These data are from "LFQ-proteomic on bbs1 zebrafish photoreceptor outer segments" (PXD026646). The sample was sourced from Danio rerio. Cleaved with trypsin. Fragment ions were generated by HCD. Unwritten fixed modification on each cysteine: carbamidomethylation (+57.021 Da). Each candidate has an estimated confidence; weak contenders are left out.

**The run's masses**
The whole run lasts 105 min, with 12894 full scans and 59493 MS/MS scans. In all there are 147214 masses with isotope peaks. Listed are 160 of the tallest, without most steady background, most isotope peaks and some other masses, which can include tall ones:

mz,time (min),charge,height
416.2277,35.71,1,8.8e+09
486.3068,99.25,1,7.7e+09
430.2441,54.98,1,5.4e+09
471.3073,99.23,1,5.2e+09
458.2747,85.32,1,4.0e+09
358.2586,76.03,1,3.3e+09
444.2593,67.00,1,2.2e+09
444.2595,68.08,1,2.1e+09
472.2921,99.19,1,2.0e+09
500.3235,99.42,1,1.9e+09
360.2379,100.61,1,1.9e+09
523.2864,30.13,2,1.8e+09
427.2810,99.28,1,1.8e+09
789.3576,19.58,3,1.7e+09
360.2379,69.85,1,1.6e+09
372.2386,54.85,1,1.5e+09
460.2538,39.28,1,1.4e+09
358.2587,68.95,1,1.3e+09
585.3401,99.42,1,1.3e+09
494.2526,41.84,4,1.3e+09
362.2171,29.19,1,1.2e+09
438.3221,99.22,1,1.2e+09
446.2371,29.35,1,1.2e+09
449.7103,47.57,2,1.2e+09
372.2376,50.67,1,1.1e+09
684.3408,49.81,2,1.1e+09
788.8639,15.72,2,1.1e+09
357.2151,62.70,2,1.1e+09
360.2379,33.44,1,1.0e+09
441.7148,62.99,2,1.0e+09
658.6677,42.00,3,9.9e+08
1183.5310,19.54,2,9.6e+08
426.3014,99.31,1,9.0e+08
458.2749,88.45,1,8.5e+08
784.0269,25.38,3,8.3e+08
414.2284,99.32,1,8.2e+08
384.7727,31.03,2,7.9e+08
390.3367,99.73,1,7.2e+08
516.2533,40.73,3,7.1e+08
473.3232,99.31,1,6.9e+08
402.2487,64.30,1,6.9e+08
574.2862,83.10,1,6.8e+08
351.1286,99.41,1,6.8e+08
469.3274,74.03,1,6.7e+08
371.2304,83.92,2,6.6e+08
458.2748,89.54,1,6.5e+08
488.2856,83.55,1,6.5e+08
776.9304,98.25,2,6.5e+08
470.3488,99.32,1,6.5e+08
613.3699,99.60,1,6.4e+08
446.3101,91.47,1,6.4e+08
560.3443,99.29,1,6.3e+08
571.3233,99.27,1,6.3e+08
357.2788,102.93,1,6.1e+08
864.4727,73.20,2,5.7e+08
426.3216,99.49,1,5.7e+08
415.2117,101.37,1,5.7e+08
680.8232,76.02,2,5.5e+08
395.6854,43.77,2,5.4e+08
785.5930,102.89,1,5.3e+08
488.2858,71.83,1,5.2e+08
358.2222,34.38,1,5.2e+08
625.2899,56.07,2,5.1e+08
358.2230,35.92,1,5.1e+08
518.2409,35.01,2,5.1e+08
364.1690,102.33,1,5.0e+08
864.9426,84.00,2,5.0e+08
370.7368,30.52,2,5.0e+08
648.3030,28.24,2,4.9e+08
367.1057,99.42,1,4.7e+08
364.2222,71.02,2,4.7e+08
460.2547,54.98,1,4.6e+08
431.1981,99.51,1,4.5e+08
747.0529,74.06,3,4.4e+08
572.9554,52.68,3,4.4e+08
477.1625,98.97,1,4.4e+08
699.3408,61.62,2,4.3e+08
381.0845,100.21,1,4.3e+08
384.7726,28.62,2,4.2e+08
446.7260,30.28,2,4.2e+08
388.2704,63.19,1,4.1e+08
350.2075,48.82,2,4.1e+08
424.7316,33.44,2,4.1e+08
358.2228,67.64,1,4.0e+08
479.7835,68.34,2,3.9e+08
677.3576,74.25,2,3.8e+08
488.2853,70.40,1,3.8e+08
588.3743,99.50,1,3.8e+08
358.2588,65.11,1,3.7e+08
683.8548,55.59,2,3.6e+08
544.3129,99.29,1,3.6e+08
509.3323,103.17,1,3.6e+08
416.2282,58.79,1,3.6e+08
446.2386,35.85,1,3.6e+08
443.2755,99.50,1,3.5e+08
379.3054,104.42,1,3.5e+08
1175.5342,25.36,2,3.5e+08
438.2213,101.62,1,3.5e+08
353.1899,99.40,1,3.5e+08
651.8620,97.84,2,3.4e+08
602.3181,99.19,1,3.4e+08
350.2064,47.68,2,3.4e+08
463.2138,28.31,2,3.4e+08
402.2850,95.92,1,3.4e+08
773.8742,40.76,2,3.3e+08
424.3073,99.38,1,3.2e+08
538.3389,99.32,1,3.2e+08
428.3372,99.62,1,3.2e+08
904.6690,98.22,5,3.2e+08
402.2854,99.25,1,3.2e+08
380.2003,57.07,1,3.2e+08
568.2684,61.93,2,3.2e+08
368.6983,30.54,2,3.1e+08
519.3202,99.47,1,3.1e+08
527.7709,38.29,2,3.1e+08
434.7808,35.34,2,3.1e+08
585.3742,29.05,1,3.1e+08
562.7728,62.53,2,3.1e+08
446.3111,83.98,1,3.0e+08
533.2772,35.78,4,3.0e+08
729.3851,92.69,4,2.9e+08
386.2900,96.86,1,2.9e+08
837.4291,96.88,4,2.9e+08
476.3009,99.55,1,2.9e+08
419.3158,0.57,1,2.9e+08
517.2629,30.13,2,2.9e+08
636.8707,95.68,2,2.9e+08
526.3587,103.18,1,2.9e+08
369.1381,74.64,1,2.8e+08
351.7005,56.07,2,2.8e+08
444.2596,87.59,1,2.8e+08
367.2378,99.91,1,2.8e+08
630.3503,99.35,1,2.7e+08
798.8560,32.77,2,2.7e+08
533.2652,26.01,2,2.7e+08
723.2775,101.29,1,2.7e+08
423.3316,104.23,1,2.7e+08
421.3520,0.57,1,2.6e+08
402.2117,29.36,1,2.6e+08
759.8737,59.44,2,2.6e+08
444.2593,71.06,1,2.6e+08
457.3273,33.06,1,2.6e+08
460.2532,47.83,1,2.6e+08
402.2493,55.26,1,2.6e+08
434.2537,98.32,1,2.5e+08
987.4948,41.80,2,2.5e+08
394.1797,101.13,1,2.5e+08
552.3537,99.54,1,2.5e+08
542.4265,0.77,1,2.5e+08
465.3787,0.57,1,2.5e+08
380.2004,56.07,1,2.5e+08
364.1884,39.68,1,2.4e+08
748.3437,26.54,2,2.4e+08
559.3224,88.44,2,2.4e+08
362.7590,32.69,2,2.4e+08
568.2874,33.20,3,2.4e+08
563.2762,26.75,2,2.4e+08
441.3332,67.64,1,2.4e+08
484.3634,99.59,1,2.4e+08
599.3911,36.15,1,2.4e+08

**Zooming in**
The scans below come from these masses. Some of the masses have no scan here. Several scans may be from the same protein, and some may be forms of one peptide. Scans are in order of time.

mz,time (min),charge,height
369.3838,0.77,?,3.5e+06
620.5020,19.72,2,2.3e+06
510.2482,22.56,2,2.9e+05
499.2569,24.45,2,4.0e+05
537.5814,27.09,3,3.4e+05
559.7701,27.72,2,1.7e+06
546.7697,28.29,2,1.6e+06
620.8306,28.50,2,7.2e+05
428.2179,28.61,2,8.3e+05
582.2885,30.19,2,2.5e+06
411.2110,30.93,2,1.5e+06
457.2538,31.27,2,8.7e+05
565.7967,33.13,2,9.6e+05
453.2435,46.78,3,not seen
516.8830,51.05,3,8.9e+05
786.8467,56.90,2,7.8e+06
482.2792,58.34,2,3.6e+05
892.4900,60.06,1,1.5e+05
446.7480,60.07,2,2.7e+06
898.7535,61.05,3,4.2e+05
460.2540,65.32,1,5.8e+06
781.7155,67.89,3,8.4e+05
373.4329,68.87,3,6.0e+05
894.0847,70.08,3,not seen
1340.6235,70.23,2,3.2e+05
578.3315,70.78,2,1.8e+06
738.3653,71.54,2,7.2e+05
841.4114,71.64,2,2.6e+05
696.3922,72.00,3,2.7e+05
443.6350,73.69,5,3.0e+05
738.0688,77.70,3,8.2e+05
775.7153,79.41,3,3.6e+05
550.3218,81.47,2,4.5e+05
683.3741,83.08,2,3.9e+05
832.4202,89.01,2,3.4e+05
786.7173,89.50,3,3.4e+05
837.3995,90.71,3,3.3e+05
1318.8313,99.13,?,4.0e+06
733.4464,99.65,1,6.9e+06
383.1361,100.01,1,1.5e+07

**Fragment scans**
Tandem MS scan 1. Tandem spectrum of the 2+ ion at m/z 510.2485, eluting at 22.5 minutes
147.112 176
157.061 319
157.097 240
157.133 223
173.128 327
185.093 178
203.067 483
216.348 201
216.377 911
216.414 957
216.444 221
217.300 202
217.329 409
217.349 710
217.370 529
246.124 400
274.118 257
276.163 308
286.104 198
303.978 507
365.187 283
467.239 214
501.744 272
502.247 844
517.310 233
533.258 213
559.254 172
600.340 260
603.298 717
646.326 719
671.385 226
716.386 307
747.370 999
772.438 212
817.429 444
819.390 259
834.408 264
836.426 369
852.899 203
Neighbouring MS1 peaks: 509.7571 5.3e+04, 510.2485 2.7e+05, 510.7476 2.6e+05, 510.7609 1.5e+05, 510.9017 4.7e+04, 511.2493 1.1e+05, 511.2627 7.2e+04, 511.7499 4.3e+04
Identified fragments: 502.247 (y4), 603.298 (y5), 203.067 (b2), 817.429 (y7), 716.386 (y6), 286.104 (b3-H2O), 147.112 (y1)
Putative IDs: {"SDTLTPEEK": "99%"}
Source protein: Neuronal-specific septin-3 (septin3, A2BGU8)

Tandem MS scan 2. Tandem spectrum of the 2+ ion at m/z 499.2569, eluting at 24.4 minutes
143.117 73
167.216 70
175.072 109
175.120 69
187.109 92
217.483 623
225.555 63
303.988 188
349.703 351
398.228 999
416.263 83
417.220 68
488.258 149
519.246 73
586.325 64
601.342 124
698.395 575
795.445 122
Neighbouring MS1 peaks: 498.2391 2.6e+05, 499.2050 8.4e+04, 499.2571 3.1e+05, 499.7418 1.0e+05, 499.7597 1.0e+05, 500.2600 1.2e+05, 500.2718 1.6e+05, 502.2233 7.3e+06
Identified fragments: 398.228 (y8++), 698.395 (y7), 349.703 (y7++), 488.258 (y5), 601.342 (y6), 795.445 (y8), 175.072 (a2), 175.120 (y1), 417.220 (y4)
Putative IDs: {"DSPPIANAGR": "99%"}
Source protein: Kunitz-type protease inhibitor 1b precursor (spint1b, A9JR82)

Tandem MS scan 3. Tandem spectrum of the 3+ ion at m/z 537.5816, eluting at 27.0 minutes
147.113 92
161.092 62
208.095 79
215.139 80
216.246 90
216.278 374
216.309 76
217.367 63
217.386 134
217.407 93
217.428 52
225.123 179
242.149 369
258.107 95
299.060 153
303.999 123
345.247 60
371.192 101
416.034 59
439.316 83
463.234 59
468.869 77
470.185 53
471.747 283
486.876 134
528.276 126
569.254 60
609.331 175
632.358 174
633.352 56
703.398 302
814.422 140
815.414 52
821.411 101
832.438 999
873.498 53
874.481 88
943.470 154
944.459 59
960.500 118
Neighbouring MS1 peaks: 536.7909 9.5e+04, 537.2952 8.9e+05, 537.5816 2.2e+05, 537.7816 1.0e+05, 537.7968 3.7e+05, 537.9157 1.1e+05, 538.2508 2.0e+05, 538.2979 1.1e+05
Identified fragments: 609.331 (y5), 821.411 (y7), 147.113 (y1), 161.092 (a2)
Putative IDs: {"TSASGQEEPDPLHDK": "60%", "something unlisted": "40%"}
Source protein: Uncharacterized protein C18orf19 homolog A (si:ch211-105d11.2, Q1MTD4), if the peptide is right

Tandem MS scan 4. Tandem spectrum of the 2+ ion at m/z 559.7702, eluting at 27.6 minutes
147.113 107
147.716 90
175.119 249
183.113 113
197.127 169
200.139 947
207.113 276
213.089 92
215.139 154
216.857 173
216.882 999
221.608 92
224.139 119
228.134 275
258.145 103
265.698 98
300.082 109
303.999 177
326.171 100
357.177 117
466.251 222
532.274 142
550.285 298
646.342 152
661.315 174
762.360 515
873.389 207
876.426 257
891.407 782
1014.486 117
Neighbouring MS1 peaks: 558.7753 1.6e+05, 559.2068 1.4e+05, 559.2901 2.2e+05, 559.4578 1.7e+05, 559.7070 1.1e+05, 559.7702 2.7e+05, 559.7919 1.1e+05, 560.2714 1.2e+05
Identified fragments: 200.139 (a2), 891.407 (y7), 762.360 (y6), 228.134 (b2), 175.119 (y1), 873.389 (y7-H2O), 661.315 (y5), 532.274 (y4), 357.177 (b3)
Putative IDs: {"NLETEEVER": "99%"}
Source protein: Syntaxin-3 (stx3b, A0A8M9QP33)

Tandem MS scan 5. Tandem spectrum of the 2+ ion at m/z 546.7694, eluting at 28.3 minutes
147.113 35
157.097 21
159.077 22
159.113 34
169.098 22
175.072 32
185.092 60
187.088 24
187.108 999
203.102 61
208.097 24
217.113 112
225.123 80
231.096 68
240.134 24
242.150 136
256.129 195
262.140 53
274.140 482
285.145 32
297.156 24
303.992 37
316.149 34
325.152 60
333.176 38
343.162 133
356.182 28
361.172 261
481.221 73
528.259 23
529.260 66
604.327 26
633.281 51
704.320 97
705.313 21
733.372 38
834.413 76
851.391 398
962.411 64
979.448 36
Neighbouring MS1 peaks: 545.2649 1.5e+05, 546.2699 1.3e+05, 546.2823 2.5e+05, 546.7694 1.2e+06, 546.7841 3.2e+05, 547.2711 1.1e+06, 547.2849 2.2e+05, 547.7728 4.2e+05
Identified fragments: 851.391 (y7), 242.150 (b2), 704.320 (y6), 225.123 (b2-NH3), 481.221 (y8-H2O++), 262.140 (y2), 633.281 (y5), 979.448 (y8), 147.113 (y1)
Putative IDs: {"IQFANQEDK": "99%"}
Source protein: S-adenosylhomocysteine hydrolase-like protein 1 isoform 1 (ahcyl1, A0A8N1TYR5)

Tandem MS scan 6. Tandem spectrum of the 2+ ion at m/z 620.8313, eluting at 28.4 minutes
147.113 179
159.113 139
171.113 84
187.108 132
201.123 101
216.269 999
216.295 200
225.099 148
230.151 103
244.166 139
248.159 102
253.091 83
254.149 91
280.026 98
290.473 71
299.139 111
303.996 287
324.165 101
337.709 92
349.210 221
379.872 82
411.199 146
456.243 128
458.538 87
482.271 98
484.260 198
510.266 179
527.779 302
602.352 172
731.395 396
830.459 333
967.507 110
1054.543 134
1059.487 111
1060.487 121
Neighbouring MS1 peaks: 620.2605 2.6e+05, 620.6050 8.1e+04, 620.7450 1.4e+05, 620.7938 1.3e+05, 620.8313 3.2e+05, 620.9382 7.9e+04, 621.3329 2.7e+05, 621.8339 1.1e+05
Identified fragments: 731.395 (y7), 830.459 (y8), 527.779 (y10++), 484.260 (y9++), 510.266 (b5), 147.113 (y1), 411.199 (b4), 159.113 (a2), 1054.543 (y10), 187.108 (b2), 967.507 (y9), 324.165 (int. VSH), 482.271 (a5)
Putative IDs: {"SVSHVIEEGGVK": "90%"}
Source protein: Neuronal-specific septin-3 (septin3, A2BGU8)

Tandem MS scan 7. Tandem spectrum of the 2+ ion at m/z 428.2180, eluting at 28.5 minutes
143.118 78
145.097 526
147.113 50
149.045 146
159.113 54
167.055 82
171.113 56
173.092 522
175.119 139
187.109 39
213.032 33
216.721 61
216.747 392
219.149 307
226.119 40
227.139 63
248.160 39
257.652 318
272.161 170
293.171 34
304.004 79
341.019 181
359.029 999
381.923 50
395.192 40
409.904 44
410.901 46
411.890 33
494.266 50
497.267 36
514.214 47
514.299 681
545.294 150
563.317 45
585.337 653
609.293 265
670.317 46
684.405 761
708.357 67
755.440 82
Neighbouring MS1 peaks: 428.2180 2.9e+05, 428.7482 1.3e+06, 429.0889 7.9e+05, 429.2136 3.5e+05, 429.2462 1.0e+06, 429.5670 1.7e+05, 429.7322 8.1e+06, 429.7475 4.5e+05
Identified fragments: 219.149 (a2), 609.293 (y5), 545.294 (y5-CH4SO), 708.357 (y6), 147.113 (y1), 494.266 (y4), 395.192 (y3), 248.160 (y2)
Putative IDs: {"FVDVM(+15.99)TK": "90%"}
Source protein: Syntaxin-3 (stx3b, A0A8M9QP33)
Probably co-isolated: TAVAPIER/2 at m/z 428.75, with 173.092 (b2), 175.119 (y1), 272.161 (b3), 514.299 (y4), 585.337 (y5), 684.405 (y6), 755.440 (y7)

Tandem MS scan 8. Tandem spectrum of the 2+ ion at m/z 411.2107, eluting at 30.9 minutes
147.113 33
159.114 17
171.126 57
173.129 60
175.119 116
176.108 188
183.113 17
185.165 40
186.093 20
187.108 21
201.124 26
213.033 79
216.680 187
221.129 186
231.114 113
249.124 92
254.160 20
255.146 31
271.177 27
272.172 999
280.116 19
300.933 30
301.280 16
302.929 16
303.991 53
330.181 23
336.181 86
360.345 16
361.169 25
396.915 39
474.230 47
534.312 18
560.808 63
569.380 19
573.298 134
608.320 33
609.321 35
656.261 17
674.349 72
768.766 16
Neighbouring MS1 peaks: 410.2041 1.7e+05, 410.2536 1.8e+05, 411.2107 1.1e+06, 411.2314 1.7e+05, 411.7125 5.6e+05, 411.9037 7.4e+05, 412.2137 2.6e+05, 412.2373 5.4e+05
Identified fragments: 272.172 (y2), 221.129 (a2), 573.298 (y5), 175.119 (y1), 231.114 (b2-H2O), 249.124 (b2), 674.349 (y6), 173.129 (int. TV-CO), 474.230 (y4), 255.146 (y2-NH3), 201.124 (int. TV), 330.181 (b3-H2O), 187.108 (int. VS), 254.160 (y2-H2O), 183.113 (int. TV-H2O), 159.114 (int. VS-CO)
Putative IDs: {"FTVSDPR": "99%"}
Source protein: Cytochrome c oxidase subunit 6C (cox6c, Q6ZM23)

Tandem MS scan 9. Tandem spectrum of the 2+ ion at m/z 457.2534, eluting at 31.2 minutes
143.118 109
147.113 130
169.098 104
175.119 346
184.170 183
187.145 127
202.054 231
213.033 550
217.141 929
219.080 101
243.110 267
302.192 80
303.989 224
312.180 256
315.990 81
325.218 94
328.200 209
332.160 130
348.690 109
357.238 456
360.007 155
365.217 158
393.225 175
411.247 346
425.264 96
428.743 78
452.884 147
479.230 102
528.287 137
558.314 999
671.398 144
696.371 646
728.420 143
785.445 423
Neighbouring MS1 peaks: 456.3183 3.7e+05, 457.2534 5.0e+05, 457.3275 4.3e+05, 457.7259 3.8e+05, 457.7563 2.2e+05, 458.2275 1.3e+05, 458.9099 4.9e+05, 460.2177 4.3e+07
Identified fragments: 558.314 (y4), 785.445 (y7), 175.119 (y1), 411.247 (y3), 243.110 (b4), 312.180 (y2), 393.225 (y7++), 671.398 (y5), 728.420 (y6), 428.743 (y8++)
Putative IDs: {"GAGGIFVHR": "99%"}
Source protein: NADH dehydrogenase [ubiquinone] flavoprotein 2, mitochondrial (ndufv2, Q6PBX8)

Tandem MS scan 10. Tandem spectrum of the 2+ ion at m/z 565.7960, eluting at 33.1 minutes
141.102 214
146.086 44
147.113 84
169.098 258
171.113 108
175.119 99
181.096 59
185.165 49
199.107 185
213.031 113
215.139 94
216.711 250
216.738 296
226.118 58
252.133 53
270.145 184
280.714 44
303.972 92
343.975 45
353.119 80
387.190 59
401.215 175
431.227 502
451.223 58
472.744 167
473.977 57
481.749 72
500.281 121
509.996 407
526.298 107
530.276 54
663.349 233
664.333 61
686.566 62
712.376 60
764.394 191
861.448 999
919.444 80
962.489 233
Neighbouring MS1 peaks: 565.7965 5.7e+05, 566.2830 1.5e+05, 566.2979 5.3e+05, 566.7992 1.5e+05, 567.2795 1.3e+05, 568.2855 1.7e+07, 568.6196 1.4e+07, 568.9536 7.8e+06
Identified fragments: 861.448 (y7), 431.227 (y7++), 169.098 (b2), 663.349 (y5), 962.489 (y8), 141.102 (a2), 764.394 (y6), 199.107 (int. PT), 270.145 (b3), 401.215 (y3), 472.744 (y8-H2O++), 500.281 (y4), 171.113 (int. PT-CO), 175.119 (y1), 481.749 (y8++), 712.376 (b7-H2O), 181.096 (int. PT-H2O), 530.276 (y9++), 252.133 (b3-H2O)
Putative IDs: {"APTPTYVPER": "99%"}
Source protein: Ankyrin repeat domain 33ba (ankrd33ba, A0A8N7UVK1)

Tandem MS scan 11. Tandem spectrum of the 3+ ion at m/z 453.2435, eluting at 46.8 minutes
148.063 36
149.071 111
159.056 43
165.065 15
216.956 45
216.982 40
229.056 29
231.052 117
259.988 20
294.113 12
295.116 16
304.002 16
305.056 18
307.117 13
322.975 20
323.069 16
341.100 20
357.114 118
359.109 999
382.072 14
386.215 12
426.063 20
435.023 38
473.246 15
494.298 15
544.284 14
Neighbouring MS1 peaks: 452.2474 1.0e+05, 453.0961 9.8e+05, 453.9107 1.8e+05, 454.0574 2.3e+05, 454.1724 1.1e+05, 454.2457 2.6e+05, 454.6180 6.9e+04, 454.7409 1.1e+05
Identified fragments: 473.246 (y4), 544.284 (y5), 386.215 (y3)
Putative IDs: {"KVNSTQGVASPNR": "65%", "something unlisted": "35%"}
Source protein: Cohesin subunit SA-3 isoform X1 (stag3, A0AC58H952), if the peptide is right

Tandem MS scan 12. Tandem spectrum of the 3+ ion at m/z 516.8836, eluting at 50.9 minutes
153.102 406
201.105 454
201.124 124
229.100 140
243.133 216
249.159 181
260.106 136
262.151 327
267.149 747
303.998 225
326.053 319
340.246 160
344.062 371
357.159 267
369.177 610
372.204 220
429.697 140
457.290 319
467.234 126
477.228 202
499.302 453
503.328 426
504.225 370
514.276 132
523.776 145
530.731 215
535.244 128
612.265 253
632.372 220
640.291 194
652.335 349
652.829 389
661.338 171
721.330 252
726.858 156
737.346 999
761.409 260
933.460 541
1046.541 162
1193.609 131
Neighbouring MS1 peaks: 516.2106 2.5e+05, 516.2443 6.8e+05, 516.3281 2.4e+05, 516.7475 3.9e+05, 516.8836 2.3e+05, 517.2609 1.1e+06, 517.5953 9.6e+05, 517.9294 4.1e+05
Identified fragments: -
Putative IDs: unknown

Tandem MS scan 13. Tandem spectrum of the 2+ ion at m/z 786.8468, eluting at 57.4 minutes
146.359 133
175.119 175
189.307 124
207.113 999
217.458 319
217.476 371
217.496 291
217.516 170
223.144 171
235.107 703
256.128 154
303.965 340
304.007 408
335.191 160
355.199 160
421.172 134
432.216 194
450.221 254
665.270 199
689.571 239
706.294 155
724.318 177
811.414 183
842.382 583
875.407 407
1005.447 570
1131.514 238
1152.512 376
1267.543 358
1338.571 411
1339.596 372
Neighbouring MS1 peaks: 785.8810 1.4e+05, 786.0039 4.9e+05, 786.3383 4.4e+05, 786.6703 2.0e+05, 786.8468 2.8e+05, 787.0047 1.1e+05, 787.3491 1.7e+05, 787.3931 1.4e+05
Identified fragments: 207.113 (a2), 235.107 (b2), 842.382 (y7), 1005.447 (y8), 1338.571 (y11), 1152.512 (y9), 1267.543 (y10), 450.221 (y4), 724.318 (y6-NH3), 335.191 (y3), 421.172 (b4)
Putative IDs: {"AYADFYTQYDSTK": "99%"}
Source protein: Cytochrome c oxidase subunit 6C (cox6c, Q6ZM23)

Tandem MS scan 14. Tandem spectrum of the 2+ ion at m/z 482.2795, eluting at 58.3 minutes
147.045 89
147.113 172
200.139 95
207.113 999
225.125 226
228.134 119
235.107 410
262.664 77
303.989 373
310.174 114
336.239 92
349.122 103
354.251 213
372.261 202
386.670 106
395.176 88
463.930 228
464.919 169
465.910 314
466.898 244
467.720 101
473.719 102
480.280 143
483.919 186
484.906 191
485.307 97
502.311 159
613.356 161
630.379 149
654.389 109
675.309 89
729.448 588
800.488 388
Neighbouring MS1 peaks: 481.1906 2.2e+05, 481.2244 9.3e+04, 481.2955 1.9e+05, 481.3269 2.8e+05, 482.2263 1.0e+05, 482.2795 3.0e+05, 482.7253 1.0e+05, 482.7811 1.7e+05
Identified fragments: 207.113 (a2), 729.448 (y6), 235.107 (b2), 800.488 (y7), 147.113 (y1), 613.356 (y5-NH3), 630.379 (y5), 228.134 (int. VQ), 200.139 (int. VQ-CO)
Putative IDs: {"YAVQEILK": "85%", "something unlisted": "15%"}
Source protein: Ankyrin repeat domain 33ba (ankrd33ba, A0A8N7UVK1)

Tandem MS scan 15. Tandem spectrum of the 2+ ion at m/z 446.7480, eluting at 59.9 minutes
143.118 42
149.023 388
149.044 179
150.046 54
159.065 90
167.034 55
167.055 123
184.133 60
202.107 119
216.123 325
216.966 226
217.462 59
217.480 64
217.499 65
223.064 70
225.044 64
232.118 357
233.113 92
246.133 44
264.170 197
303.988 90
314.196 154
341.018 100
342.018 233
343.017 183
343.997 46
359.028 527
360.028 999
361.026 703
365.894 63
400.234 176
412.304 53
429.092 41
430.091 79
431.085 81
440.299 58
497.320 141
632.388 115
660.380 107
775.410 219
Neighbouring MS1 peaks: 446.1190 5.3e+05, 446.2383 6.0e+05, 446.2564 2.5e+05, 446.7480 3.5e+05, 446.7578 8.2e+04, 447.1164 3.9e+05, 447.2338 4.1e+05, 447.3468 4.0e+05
Identified fragments: 775.410 (b7), 497.320 (b5), 632.388 (a6), 660.380 (b6), 233.113 (y2), 440.299 (b4), 412.304 (a4)
Putative IDs: {"RGLIGYDV": "90%"}
Source protein: ATP synthase subunit g (atp5l, Q6P6E0)

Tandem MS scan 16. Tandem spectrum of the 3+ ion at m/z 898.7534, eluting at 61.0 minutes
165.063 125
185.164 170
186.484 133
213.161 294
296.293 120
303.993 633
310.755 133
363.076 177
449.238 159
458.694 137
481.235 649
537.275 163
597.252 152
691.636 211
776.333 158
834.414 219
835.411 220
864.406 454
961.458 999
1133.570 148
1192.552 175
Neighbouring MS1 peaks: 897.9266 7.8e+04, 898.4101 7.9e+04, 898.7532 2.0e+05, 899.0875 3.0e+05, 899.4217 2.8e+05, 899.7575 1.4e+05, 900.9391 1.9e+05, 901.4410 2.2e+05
Identified fragments: 961.458 (y9), 481.235 (y9++), 864.406 (y8), 213.161 (b2), 185.164 (a2), 449.238 (y9-CH4SO++), 597.252 (y5)
Putative IDs: {"VLVSGPATDYEVNGTDDPPAVEM(+15.99)SSK": "60%", "something unlisted": "40%"}
Source protein: Aquaporin 1a (aqp1a.1, Q6NZ72), if the peptide is right

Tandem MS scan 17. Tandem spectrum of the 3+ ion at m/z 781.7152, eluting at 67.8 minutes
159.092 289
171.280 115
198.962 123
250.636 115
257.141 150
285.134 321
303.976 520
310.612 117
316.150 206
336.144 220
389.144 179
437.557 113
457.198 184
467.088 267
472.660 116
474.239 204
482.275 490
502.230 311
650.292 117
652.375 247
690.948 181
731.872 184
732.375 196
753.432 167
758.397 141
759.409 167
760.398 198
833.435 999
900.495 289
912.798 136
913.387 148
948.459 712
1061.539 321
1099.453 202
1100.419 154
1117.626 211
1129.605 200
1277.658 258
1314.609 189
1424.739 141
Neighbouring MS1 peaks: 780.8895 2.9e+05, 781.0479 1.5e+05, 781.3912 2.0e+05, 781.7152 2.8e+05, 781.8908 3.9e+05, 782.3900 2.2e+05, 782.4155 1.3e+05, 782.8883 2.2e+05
Identified fragments: 482.275 (y4), 900.495 (y8), 652.375 (y6), 1099.453 (b10), 1129.605 (y11), 457.198 (b8++), 753.432 (y7), 913.387 (b8), 650.292 (b12++)
Putative IDs: {"HSDVNM(+15.99)NVGELSAAFTAVPTHK picked at isotope +2": "90%"}
Source protein: S-adenosylhomocysteine hydrolase-like protein 1 isoform 1 (ahcyl1, A0A8N1TYR5)

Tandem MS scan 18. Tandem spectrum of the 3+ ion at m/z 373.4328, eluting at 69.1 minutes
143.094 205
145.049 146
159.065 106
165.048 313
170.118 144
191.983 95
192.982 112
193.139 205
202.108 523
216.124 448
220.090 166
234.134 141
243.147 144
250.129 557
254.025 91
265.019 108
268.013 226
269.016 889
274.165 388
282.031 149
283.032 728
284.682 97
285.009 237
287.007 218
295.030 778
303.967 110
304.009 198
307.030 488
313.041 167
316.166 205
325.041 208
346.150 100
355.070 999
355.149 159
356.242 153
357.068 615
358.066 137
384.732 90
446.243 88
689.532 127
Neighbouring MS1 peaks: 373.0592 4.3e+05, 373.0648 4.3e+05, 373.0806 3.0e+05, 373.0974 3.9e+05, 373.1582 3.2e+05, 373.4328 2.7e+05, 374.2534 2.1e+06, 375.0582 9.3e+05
Identified fragments: -
Putative IDs: no peptide assigned

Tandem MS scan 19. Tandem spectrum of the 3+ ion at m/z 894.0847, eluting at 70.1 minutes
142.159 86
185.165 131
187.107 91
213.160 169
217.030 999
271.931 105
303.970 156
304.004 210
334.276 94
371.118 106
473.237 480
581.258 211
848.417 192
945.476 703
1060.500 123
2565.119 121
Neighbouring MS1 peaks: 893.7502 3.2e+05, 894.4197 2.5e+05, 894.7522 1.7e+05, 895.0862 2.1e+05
Identified fragments: 945.476 (y9), 473.237 (y9++), 581.258 (y5), 848.417 (y8), 213.160 (b2), 185.165 (a2), 1060.500 (y10), 187.107 (int. VS)
Putative IDs: {"VLVSGPATDYEVN(+0.98)GTDDPPAVEMSSK picked at isotope +1": "60%", "something unlisted": "40%"}
Source protein: Aquaporin 1a (aqp1a.1, Q6NZ72), if the peptide is right

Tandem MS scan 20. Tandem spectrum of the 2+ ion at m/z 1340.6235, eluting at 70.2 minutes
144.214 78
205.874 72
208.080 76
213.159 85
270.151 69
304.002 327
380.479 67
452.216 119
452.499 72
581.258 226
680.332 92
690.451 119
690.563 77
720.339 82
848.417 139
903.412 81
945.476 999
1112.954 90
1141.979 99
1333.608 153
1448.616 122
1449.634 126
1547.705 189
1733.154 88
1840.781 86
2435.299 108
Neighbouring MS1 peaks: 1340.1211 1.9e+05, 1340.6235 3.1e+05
Identified fragments: 945.476 (y9), 581.258 (y5), 1547.705 (y15), 1333.608 (y13), 848.417 (y8), 1448.616 (y14), 452.216 (y4), 680.332 (y6), 213.159 (b2)
Putative IDs: {"VLVSGPATDYEVN(+0.98)GTDDPPAVEMSSK picked at isotope +1": "90%"}
Source protein: Aquaporin 1a (aqp1a.1, Q6NZ72)

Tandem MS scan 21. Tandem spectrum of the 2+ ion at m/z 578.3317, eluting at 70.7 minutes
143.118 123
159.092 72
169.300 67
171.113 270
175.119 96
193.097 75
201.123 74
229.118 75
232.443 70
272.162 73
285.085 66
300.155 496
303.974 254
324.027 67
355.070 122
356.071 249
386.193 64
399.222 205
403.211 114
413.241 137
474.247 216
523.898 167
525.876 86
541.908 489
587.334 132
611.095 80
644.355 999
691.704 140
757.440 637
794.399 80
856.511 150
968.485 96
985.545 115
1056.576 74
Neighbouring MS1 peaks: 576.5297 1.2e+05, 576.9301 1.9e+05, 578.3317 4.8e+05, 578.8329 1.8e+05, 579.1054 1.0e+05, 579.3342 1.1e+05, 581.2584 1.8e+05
Identified fragments: 644.355 (y6), 757.440 (y7), 300.155 (b3), 171.113 (b2), 474.247 (y4), 399.222 (b4), 856.511 (y8), 413.241 (int. AEVL), 587.334 (y5), 143.118 (a2), 985.545 (y9), 403.211 (y3), 175.119 (y1), 229.118 (int. EV), 1056.576 (y10), 201.123 (int. EV-CO), 272.162 (a3), 386.193 (y3-NH3)
Putative IDs: {"VAEVLGIAPMR": "99%"}
Source protein: NADH dehydrogenase [ubiquinone] flavoprotein 2, mitochondrial (ndufv2, Q6PBX8)

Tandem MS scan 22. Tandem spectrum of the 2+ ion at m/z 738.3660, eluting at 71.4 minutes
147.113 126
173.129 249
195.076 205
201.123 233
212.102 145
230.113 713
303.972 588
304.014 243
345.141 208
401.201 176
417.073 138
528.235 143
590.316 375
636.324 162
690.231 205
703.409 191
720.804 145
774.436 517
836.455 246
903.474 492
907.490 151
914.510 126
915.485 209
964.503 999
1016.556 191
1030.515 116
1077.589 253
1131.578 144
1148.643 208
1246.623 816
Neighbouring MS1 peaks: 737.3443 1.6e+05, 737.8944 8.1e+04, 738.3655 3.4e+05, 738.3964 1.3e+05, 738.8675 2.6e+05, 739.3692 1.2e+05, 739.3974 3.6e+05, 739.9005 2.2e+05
Identified fragments: 1246.623 (y11), 230.113 (b2), 774.436 (y7), 903.474 (y8), 590.316 (y5), 345.141 (b3), 703.409 (y6), 1016.556 (y9), 212.102 (b2-H2O), 1131.578 (y10), 147.113 (y1)
Putative IDs: {"TQDDLEALTNDIK": "99%"}
Source protein: Syntaxin-3 (stx3b, A0A8M9QP33)

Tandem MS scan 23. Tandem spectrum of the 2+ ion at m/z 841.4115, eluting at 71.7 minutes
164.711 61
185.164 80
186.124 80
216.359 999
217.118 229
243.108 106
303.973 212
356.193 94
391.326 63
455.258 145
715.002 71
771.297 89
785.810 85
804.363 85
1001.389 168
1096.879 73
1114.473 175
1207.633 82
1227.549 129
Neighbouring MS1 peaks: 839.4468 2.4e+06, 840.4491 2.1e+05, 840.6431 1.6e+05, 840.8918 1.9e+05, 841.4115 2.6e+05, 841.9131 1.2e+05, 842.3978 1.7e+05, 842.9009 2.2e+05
Identified fragments: 217.118 (y2-NH3), 1114.473 (y10), 1001.389 (y9), 455.258 (b4), 1227.549 (y11), 356.193 (int. INQ), 771.297 (y7), 185.164 (a2)
Putative IDs: {"VINQILTEMDGM(+15.99)SSK": "50%", "VINQILTEM(+15.99)DGMSSK": "40%"}
These differ only in where the modification sits.
Source protein: Transitional endoplasmic reticulum ATPase (vcp, Q7ZU99)

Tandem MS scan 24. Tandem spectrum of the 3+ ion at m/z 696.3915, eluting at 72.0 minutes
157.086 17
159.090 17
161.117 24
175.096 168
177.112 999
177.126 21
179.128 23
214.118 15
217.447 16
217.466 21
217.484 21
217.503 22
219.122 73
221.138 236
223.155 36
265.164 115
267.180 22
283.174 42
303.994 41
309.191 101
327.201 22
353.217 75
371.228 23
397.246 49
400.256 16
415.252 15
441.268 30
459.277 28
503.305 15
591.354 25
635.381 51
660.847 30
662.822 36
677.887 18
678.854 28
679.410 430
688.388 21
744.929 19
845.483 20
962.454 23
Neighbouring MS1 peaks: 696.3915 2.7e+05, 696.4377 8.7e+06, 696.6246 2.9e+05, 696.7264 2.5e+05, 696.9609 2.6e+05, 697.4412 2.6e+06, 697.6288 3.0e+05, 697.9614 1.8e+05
Identified fragments: 688.388 (y13++), 744.929 (y14++), 400.256 (y4), 214.118 (b2)
Putative IDs: {"VNNASLIGIGYTQSLRPGVK": "60%", "something unlisted": "40%"}
Source protein: Non-selective voltage-gated ion channel VDAC3 (zgc:56235, Q7ZV39), if the peptide is right

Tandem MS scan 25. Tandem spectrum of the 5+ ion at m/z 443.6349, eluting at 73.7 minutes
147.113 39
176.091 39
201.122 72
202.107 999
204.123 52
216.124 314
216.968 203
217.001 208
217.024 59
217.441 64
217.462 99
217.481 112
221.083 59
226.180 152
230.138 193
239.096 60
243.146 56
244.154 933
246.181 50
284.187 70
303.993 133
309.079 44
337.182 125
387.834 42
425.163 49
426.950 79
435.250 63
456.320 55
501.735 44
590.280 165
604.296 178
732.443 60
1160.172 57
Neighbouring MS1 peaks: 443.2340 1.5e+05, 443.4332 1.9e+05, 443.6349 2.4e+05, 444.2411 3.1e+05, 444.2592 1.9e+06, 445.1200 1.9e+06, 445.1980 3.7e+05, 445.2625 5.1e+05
Identified fragments: 604.296 (b5), 201.122 (b2), 435.250 (y7++), 732.443 (y6), 456.320 (y4), 246.181 (y2), 501.735 (b9++), 147.113 (y1)
Putative IDs: {"ISHEHSPVDLEVHFEPLVK picked at isotope +2": "90%"}
Source protein: Protein phosphatase 2, regulatory subunit A, beta a (ppp2r1ba, A5PMV7)

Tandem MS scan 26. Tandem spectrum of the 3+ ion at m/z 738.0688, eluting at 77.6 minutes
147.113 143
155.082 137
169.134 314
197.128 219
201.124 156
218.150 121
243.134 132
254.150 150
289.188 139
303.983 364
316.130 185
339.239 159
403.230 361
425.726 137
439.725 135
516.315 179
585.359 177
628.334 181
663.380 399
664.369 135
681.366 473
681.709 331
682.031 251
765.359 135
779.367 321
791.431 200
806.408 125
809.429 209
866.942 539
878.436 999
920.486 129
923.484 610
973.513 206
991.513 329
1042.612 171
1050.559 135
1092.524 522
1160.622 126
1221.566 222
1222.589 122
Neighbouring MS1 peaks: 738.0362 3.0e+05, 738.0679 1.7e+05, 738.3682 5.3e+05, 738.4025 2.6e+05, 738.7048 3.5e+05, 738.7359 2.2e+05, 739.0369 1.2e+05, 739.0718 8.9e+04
Identified fragments: 923.484 (y16++), 866.942 (y15++), 681.366 (y18+++), 809.429 (y14++), 585.359 (y5), 1042.612 (y9), 147.113 (y1), 664.369 (b7-H2O)
Putative IDs: {"IGPVLDSSCLQTEVKPVLEK": "90%"}
Source protein: Protein phosphatase 2, regulatory subunit A, beta a (ppp2r1ba, A5PMV7)

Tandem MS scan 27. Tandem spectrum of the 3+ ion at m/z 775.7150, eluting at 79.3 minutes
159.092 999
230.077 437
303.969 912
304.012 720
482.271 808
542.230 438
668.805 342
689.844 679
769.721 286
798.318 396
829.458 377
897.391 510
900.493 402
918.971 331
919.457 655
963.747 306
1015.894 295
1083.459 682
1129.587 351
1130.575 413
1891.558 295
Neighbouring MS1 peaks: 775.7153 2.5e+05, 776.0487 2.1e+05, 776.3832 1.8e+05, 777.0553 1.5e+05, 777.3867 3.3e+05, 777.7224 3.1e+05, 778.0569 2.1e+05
Identified fragments: 482.271 (y4), 1083.459 (b10), 897.391 (b8), 542.230 (b10++), 900.493 (y8), 798.318 (b7), 1129.587 (y11), 668.805 (b13-H2O++), 769.721 (precursor-H2O+++)
Putative IDs: {"HSDVNMNVGELSAAFTAVPTHK": "90%"}
Source protein: S-adenosylhomocysteine hydrolase-like protein 1 isoform 1 (ahcyl1, A0A8N1TYR5)

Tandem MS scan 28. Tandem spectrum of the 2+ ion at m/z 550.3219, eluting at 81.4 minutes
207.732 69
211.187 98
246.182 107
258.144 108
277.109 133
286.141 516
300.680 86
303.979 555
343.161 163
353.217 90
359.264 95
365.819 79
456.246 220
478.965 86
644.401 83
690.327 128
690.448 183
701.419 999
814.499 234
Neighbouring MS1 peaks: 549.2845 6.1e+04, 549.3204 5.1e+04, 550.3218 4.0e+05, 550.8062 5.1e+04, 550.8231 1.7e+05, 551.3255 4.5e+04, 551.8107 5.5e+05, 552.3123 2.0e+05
Identified fragments: 701.419 (y7), 286.141 (b3), 814.499 (y8), 456.246 (b5), 343.161 (int. GGLD), 258.144 (a3), 246.182 (y2), 359.264 (y3), 644.401 (y6)
Putative IDs: {"GDLIGGLDIVK": "99%"}
Source protein: Glutaredoxin 3 (glrx3, Q5XJ54)

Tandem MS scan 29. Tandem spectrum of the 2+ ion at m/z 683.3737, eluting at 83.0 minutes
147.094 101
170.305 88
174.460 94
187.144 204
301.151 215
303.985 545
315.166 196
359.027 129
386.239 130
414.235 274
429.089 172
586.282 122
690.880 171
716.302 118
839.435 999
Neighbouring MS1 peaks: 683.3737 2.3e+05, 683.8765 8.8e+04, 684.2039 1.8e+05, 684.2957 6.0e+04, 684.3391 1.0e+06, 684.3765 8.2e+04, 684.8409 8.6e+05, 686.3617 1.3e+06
Identified fragments: 839.435 (y7), 414.235 (b4), 301.151 (b3), 315.166 (int. SNL), 386.239 (a4), 586.282 (y4)
Putative IDs: {"VSNLIPGVYEFK": "90%"}
Source protein: Kunitz-type protease inhibitor 1b precursor (spint1b, A9JR82)

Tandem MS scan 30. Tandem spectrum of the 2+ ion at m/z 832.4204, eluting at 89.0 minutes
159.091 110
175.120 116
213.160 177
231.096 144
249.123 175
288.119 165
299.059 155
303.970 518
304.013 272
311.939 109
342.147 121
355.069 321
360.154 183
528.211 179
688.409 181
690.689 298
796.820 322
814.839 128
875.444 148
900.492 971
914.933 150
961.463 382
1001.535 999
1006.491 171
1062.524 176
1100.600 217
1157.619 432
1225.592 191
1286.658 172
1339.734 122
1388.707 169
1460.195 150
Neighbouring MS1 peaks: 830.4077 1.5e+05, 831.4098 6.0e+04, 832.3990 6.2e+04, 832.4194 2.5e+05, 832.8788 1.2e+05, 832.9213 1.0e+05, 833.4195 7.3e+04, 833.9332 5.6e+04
Identified fragments: 1001.535 (y8), 900.492 (y7), 1157.619 (y10), 1100.600 (y9), 360.154 (b3-H2O), 688.409 (y5), 249.123 (a2), 1286.658 (y11), 288.119 (int. TEG), 231.096 (int. TE), 175.120 (y1), 159.091 (Imm-W)
Putative IDs: {"EFTEGVTPDWIITR": "99%"}
Source protein: M-AAA protease-interacting protein 1, mitochondrial (maip1, Q32LQ2)

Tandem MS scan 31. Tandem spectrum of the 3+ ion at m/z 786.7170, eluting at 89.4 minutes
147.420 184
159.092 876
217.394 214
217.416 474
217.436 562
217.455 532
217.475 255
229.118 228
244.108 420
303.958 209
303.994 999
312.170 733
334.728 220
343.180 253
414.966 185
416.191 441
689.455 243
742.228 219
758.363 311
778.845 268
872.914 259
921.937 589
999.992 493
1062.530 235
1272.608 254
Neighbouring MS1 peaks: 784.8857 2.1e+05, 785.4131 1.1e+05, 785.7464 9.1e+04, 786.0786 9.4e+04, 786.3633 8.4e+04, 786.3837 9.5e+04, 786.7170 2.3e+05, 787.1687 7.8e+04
Identified fragments: 159.092 (Imm-W), 921.937 (y15++), 999.992 (y17++), 416.191 (b4), 758.363 (y12++), 1272.608 (y10)
Putative IDs: {"TAWGVVEVENPNHCEFSLLR picked at isotope +1": "90%"}
Source protein: Neuronal-specific septin-3 (septin3, A2BGU8)

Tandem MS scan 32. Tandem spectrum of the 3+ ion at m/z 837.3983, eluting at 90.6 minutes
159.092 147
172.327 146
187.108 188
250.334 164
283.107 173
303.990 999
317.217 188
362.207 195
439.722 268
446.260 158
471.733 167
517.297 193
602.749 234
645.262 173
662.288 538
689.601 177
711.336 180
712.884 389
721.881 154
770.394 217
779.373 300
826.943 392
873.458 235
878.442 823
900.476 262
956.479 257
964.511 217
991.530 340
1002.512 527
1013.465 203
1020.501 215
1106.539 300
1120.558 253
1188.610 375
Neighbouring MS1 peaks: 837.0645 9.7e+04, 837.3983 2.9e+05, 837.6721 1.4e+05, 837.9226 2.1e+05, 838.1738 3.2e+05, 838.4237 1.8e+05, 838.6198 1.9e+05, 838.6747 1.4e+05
Identified fragments: 1002.512 (y9), 1188.610 (y11), 873.458 (y8), 517.297 (y5), 317.217 (y3), 446.260 (y4), 159.092 (Imm-W)
Putative IDs: {"WNTDNM(+15.99)LTTEVSVEDQLAEGLK picked at isotope +1": "90%"}
Source protein: Non-selective voltage-gated ion channel VDAC3 (zgc:56235, Q7ZV39)

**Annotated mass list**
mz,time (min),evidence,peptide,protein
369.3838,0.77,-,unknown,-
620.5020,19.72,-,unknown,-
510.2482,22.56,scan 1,SDTLTPEEK,septin3
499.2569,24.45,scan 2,DSPPIANAGR,spint1b
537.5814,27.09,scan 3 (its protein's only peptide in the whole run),TSASGQEEPDPLHDK (uncertain),"si:ch211-105d11.2, if the peptide is right (rests on one peptide)"
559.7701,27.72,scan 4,NLETEEVER,stx3b
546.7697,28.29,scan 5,IQFANQEDK,ahcyl1
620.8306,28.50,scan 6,SVSHVIEEGGVK,septin3
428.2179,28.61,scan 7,FVDVM(+15.99)TK,stx3b
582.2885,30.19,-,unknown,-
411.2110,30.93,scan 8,FTVSDPR,cox6c
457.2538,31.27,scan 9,GAGGIFVHR,ndufv2
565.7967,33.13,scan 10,APTPTYVPER,ankrd33ba
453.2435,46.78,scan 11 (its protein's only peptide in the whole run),KVNSTQGVASPNR (uncertain),"stag3, if the peptide is right (rests on one peptide)"
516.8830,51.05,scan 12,unknown,-
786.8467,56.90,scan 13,AYADFYTQYDSTK,cox6c
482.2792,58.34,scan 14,YAVQEILK,ankrd33ba
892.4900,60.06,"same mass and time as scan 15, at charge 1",RGLIGYDV,atp5l
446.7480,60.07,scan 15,RGLIGYDV,atp5l
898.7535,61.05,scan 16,VLVSGPATDYEVNGTDDPPAVEM(+15.99)SSK (uncertain),"aqp1a.1, if the peptide is right"
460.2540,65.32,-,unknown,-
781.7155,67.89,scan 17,HSDVNM(+15.99)NVGELSAAFTAVPTHK picked at isotope +2,ahcyl1
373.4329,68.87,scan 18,unknown,-
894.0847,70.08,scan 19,VLVSGPATDYEVN(+0.98)GTDDPPAVEMSSK picked at isotope +1 (uncertain),"aqp1a.1, if the peptide is right"
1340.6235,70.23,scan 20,VLVSGPATDYEVN(+0.98)GTDDPPAVEMSSK picked at isotope +1,aqp1a.1
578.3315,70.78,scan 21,VAEVLGIAPMR,ndufv2
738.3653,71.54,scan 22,TQDDLEALTNDIK,stx3b
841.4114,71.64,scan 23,VINQILTEMDGM(+15.99)SSK (site uncertain),vcp
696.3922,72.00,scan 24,VNNASLIGIGYTQSLRPGVK (uncertain),"Non-selective voltage-gated ion channel VDAC3 (Q7ZV39), if the peptide is right"
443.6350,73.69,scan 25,ISHEHSPVDLEVHFEPLVK picked at isotope +2,ppp2r1ba
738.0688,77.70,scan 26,IGPVLDSSCLQTEVKPVLEK,ppp2r1ba
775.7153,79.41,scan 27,HSDVNMNVGELSAAFTAVPTHK,ahcyl1
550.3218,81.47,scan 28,GDLIGGLDIVK,glrx3
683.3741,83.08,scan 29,VSNLIPGVYEFK,spint1b
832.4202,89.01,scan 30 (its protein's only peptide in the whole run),EFTEGVTPDWIITR,maip1 (rests on one peptide)
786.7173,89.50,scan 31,TAWGVVEVENPNHCEFSLLR picked at isotope +1,septin3
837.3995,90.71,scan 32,WNTDNM(+15.99)LTTEVSVEDQLAEGLK picked at isotope +1,Non-selective voltage-gated ion channel VDAC3 (Q7ZV39)
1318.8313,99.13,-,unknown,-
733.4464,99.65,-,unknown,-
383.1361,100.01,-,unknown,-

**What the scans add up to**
- Scans 1, 6 and 31: 3 peptides of Neuronal-specific septin-3 (septin3, A2BGU8). These scans cover residues 119-130, 221-229 and 293-312 of its 361 residues.
- Scans 2 and 29: 2 peptides of Kunitz-type protease inhibitor 1b precursor (spint1b, A9JR82). These scans cover residues 136-145 and 195-206 of its 499 residues.
- Scans 4, 7 and 22: 3 peptides of Syntaxin-3 (stx3b, A0A8M9QP33). These scans cover residues 70-82, 98-106 and 125-131 of its 285 residues.
- Scans 5, 17 and 27: 2 peptides of S-adenosylhomocysteine hydrolase-like protein 1 isoform 1 (ahcyl1, A0A8N1TYR5). These scans cover residues 38-59 and 64-72 of its 554 residues.
- Scans 8 and 13: 2 peptides of Cytochrome c oxidase subunit 6C (cox6c, Q6ZM23). These scans cover residues 36-42 and 45-57 of its 76 residues.
- Scans 9 and 21: 2 peptides of NADH dehydrogenase [ubiquinone] flavoprotein 2, mitochondrial (ndufv2, Q6PBX8). These scans cover residues 29-37 and 96-106 of its 244 residues.
- Scans 10 and 14: 2 peptides of Ankyrin repeat domain 33ba (ankrd33ba, A0A8N7UVK1). These scans cover residues 358-365 and 449-458 of its 510 residues.
- Scans 25 and 26: 2 peptides of Protein phosphatase 2, regulatory subunit A, beta a (ppp2r1ba, A5PMV7). These scans cover residues 115-133 and 547-566 of its 589 residues.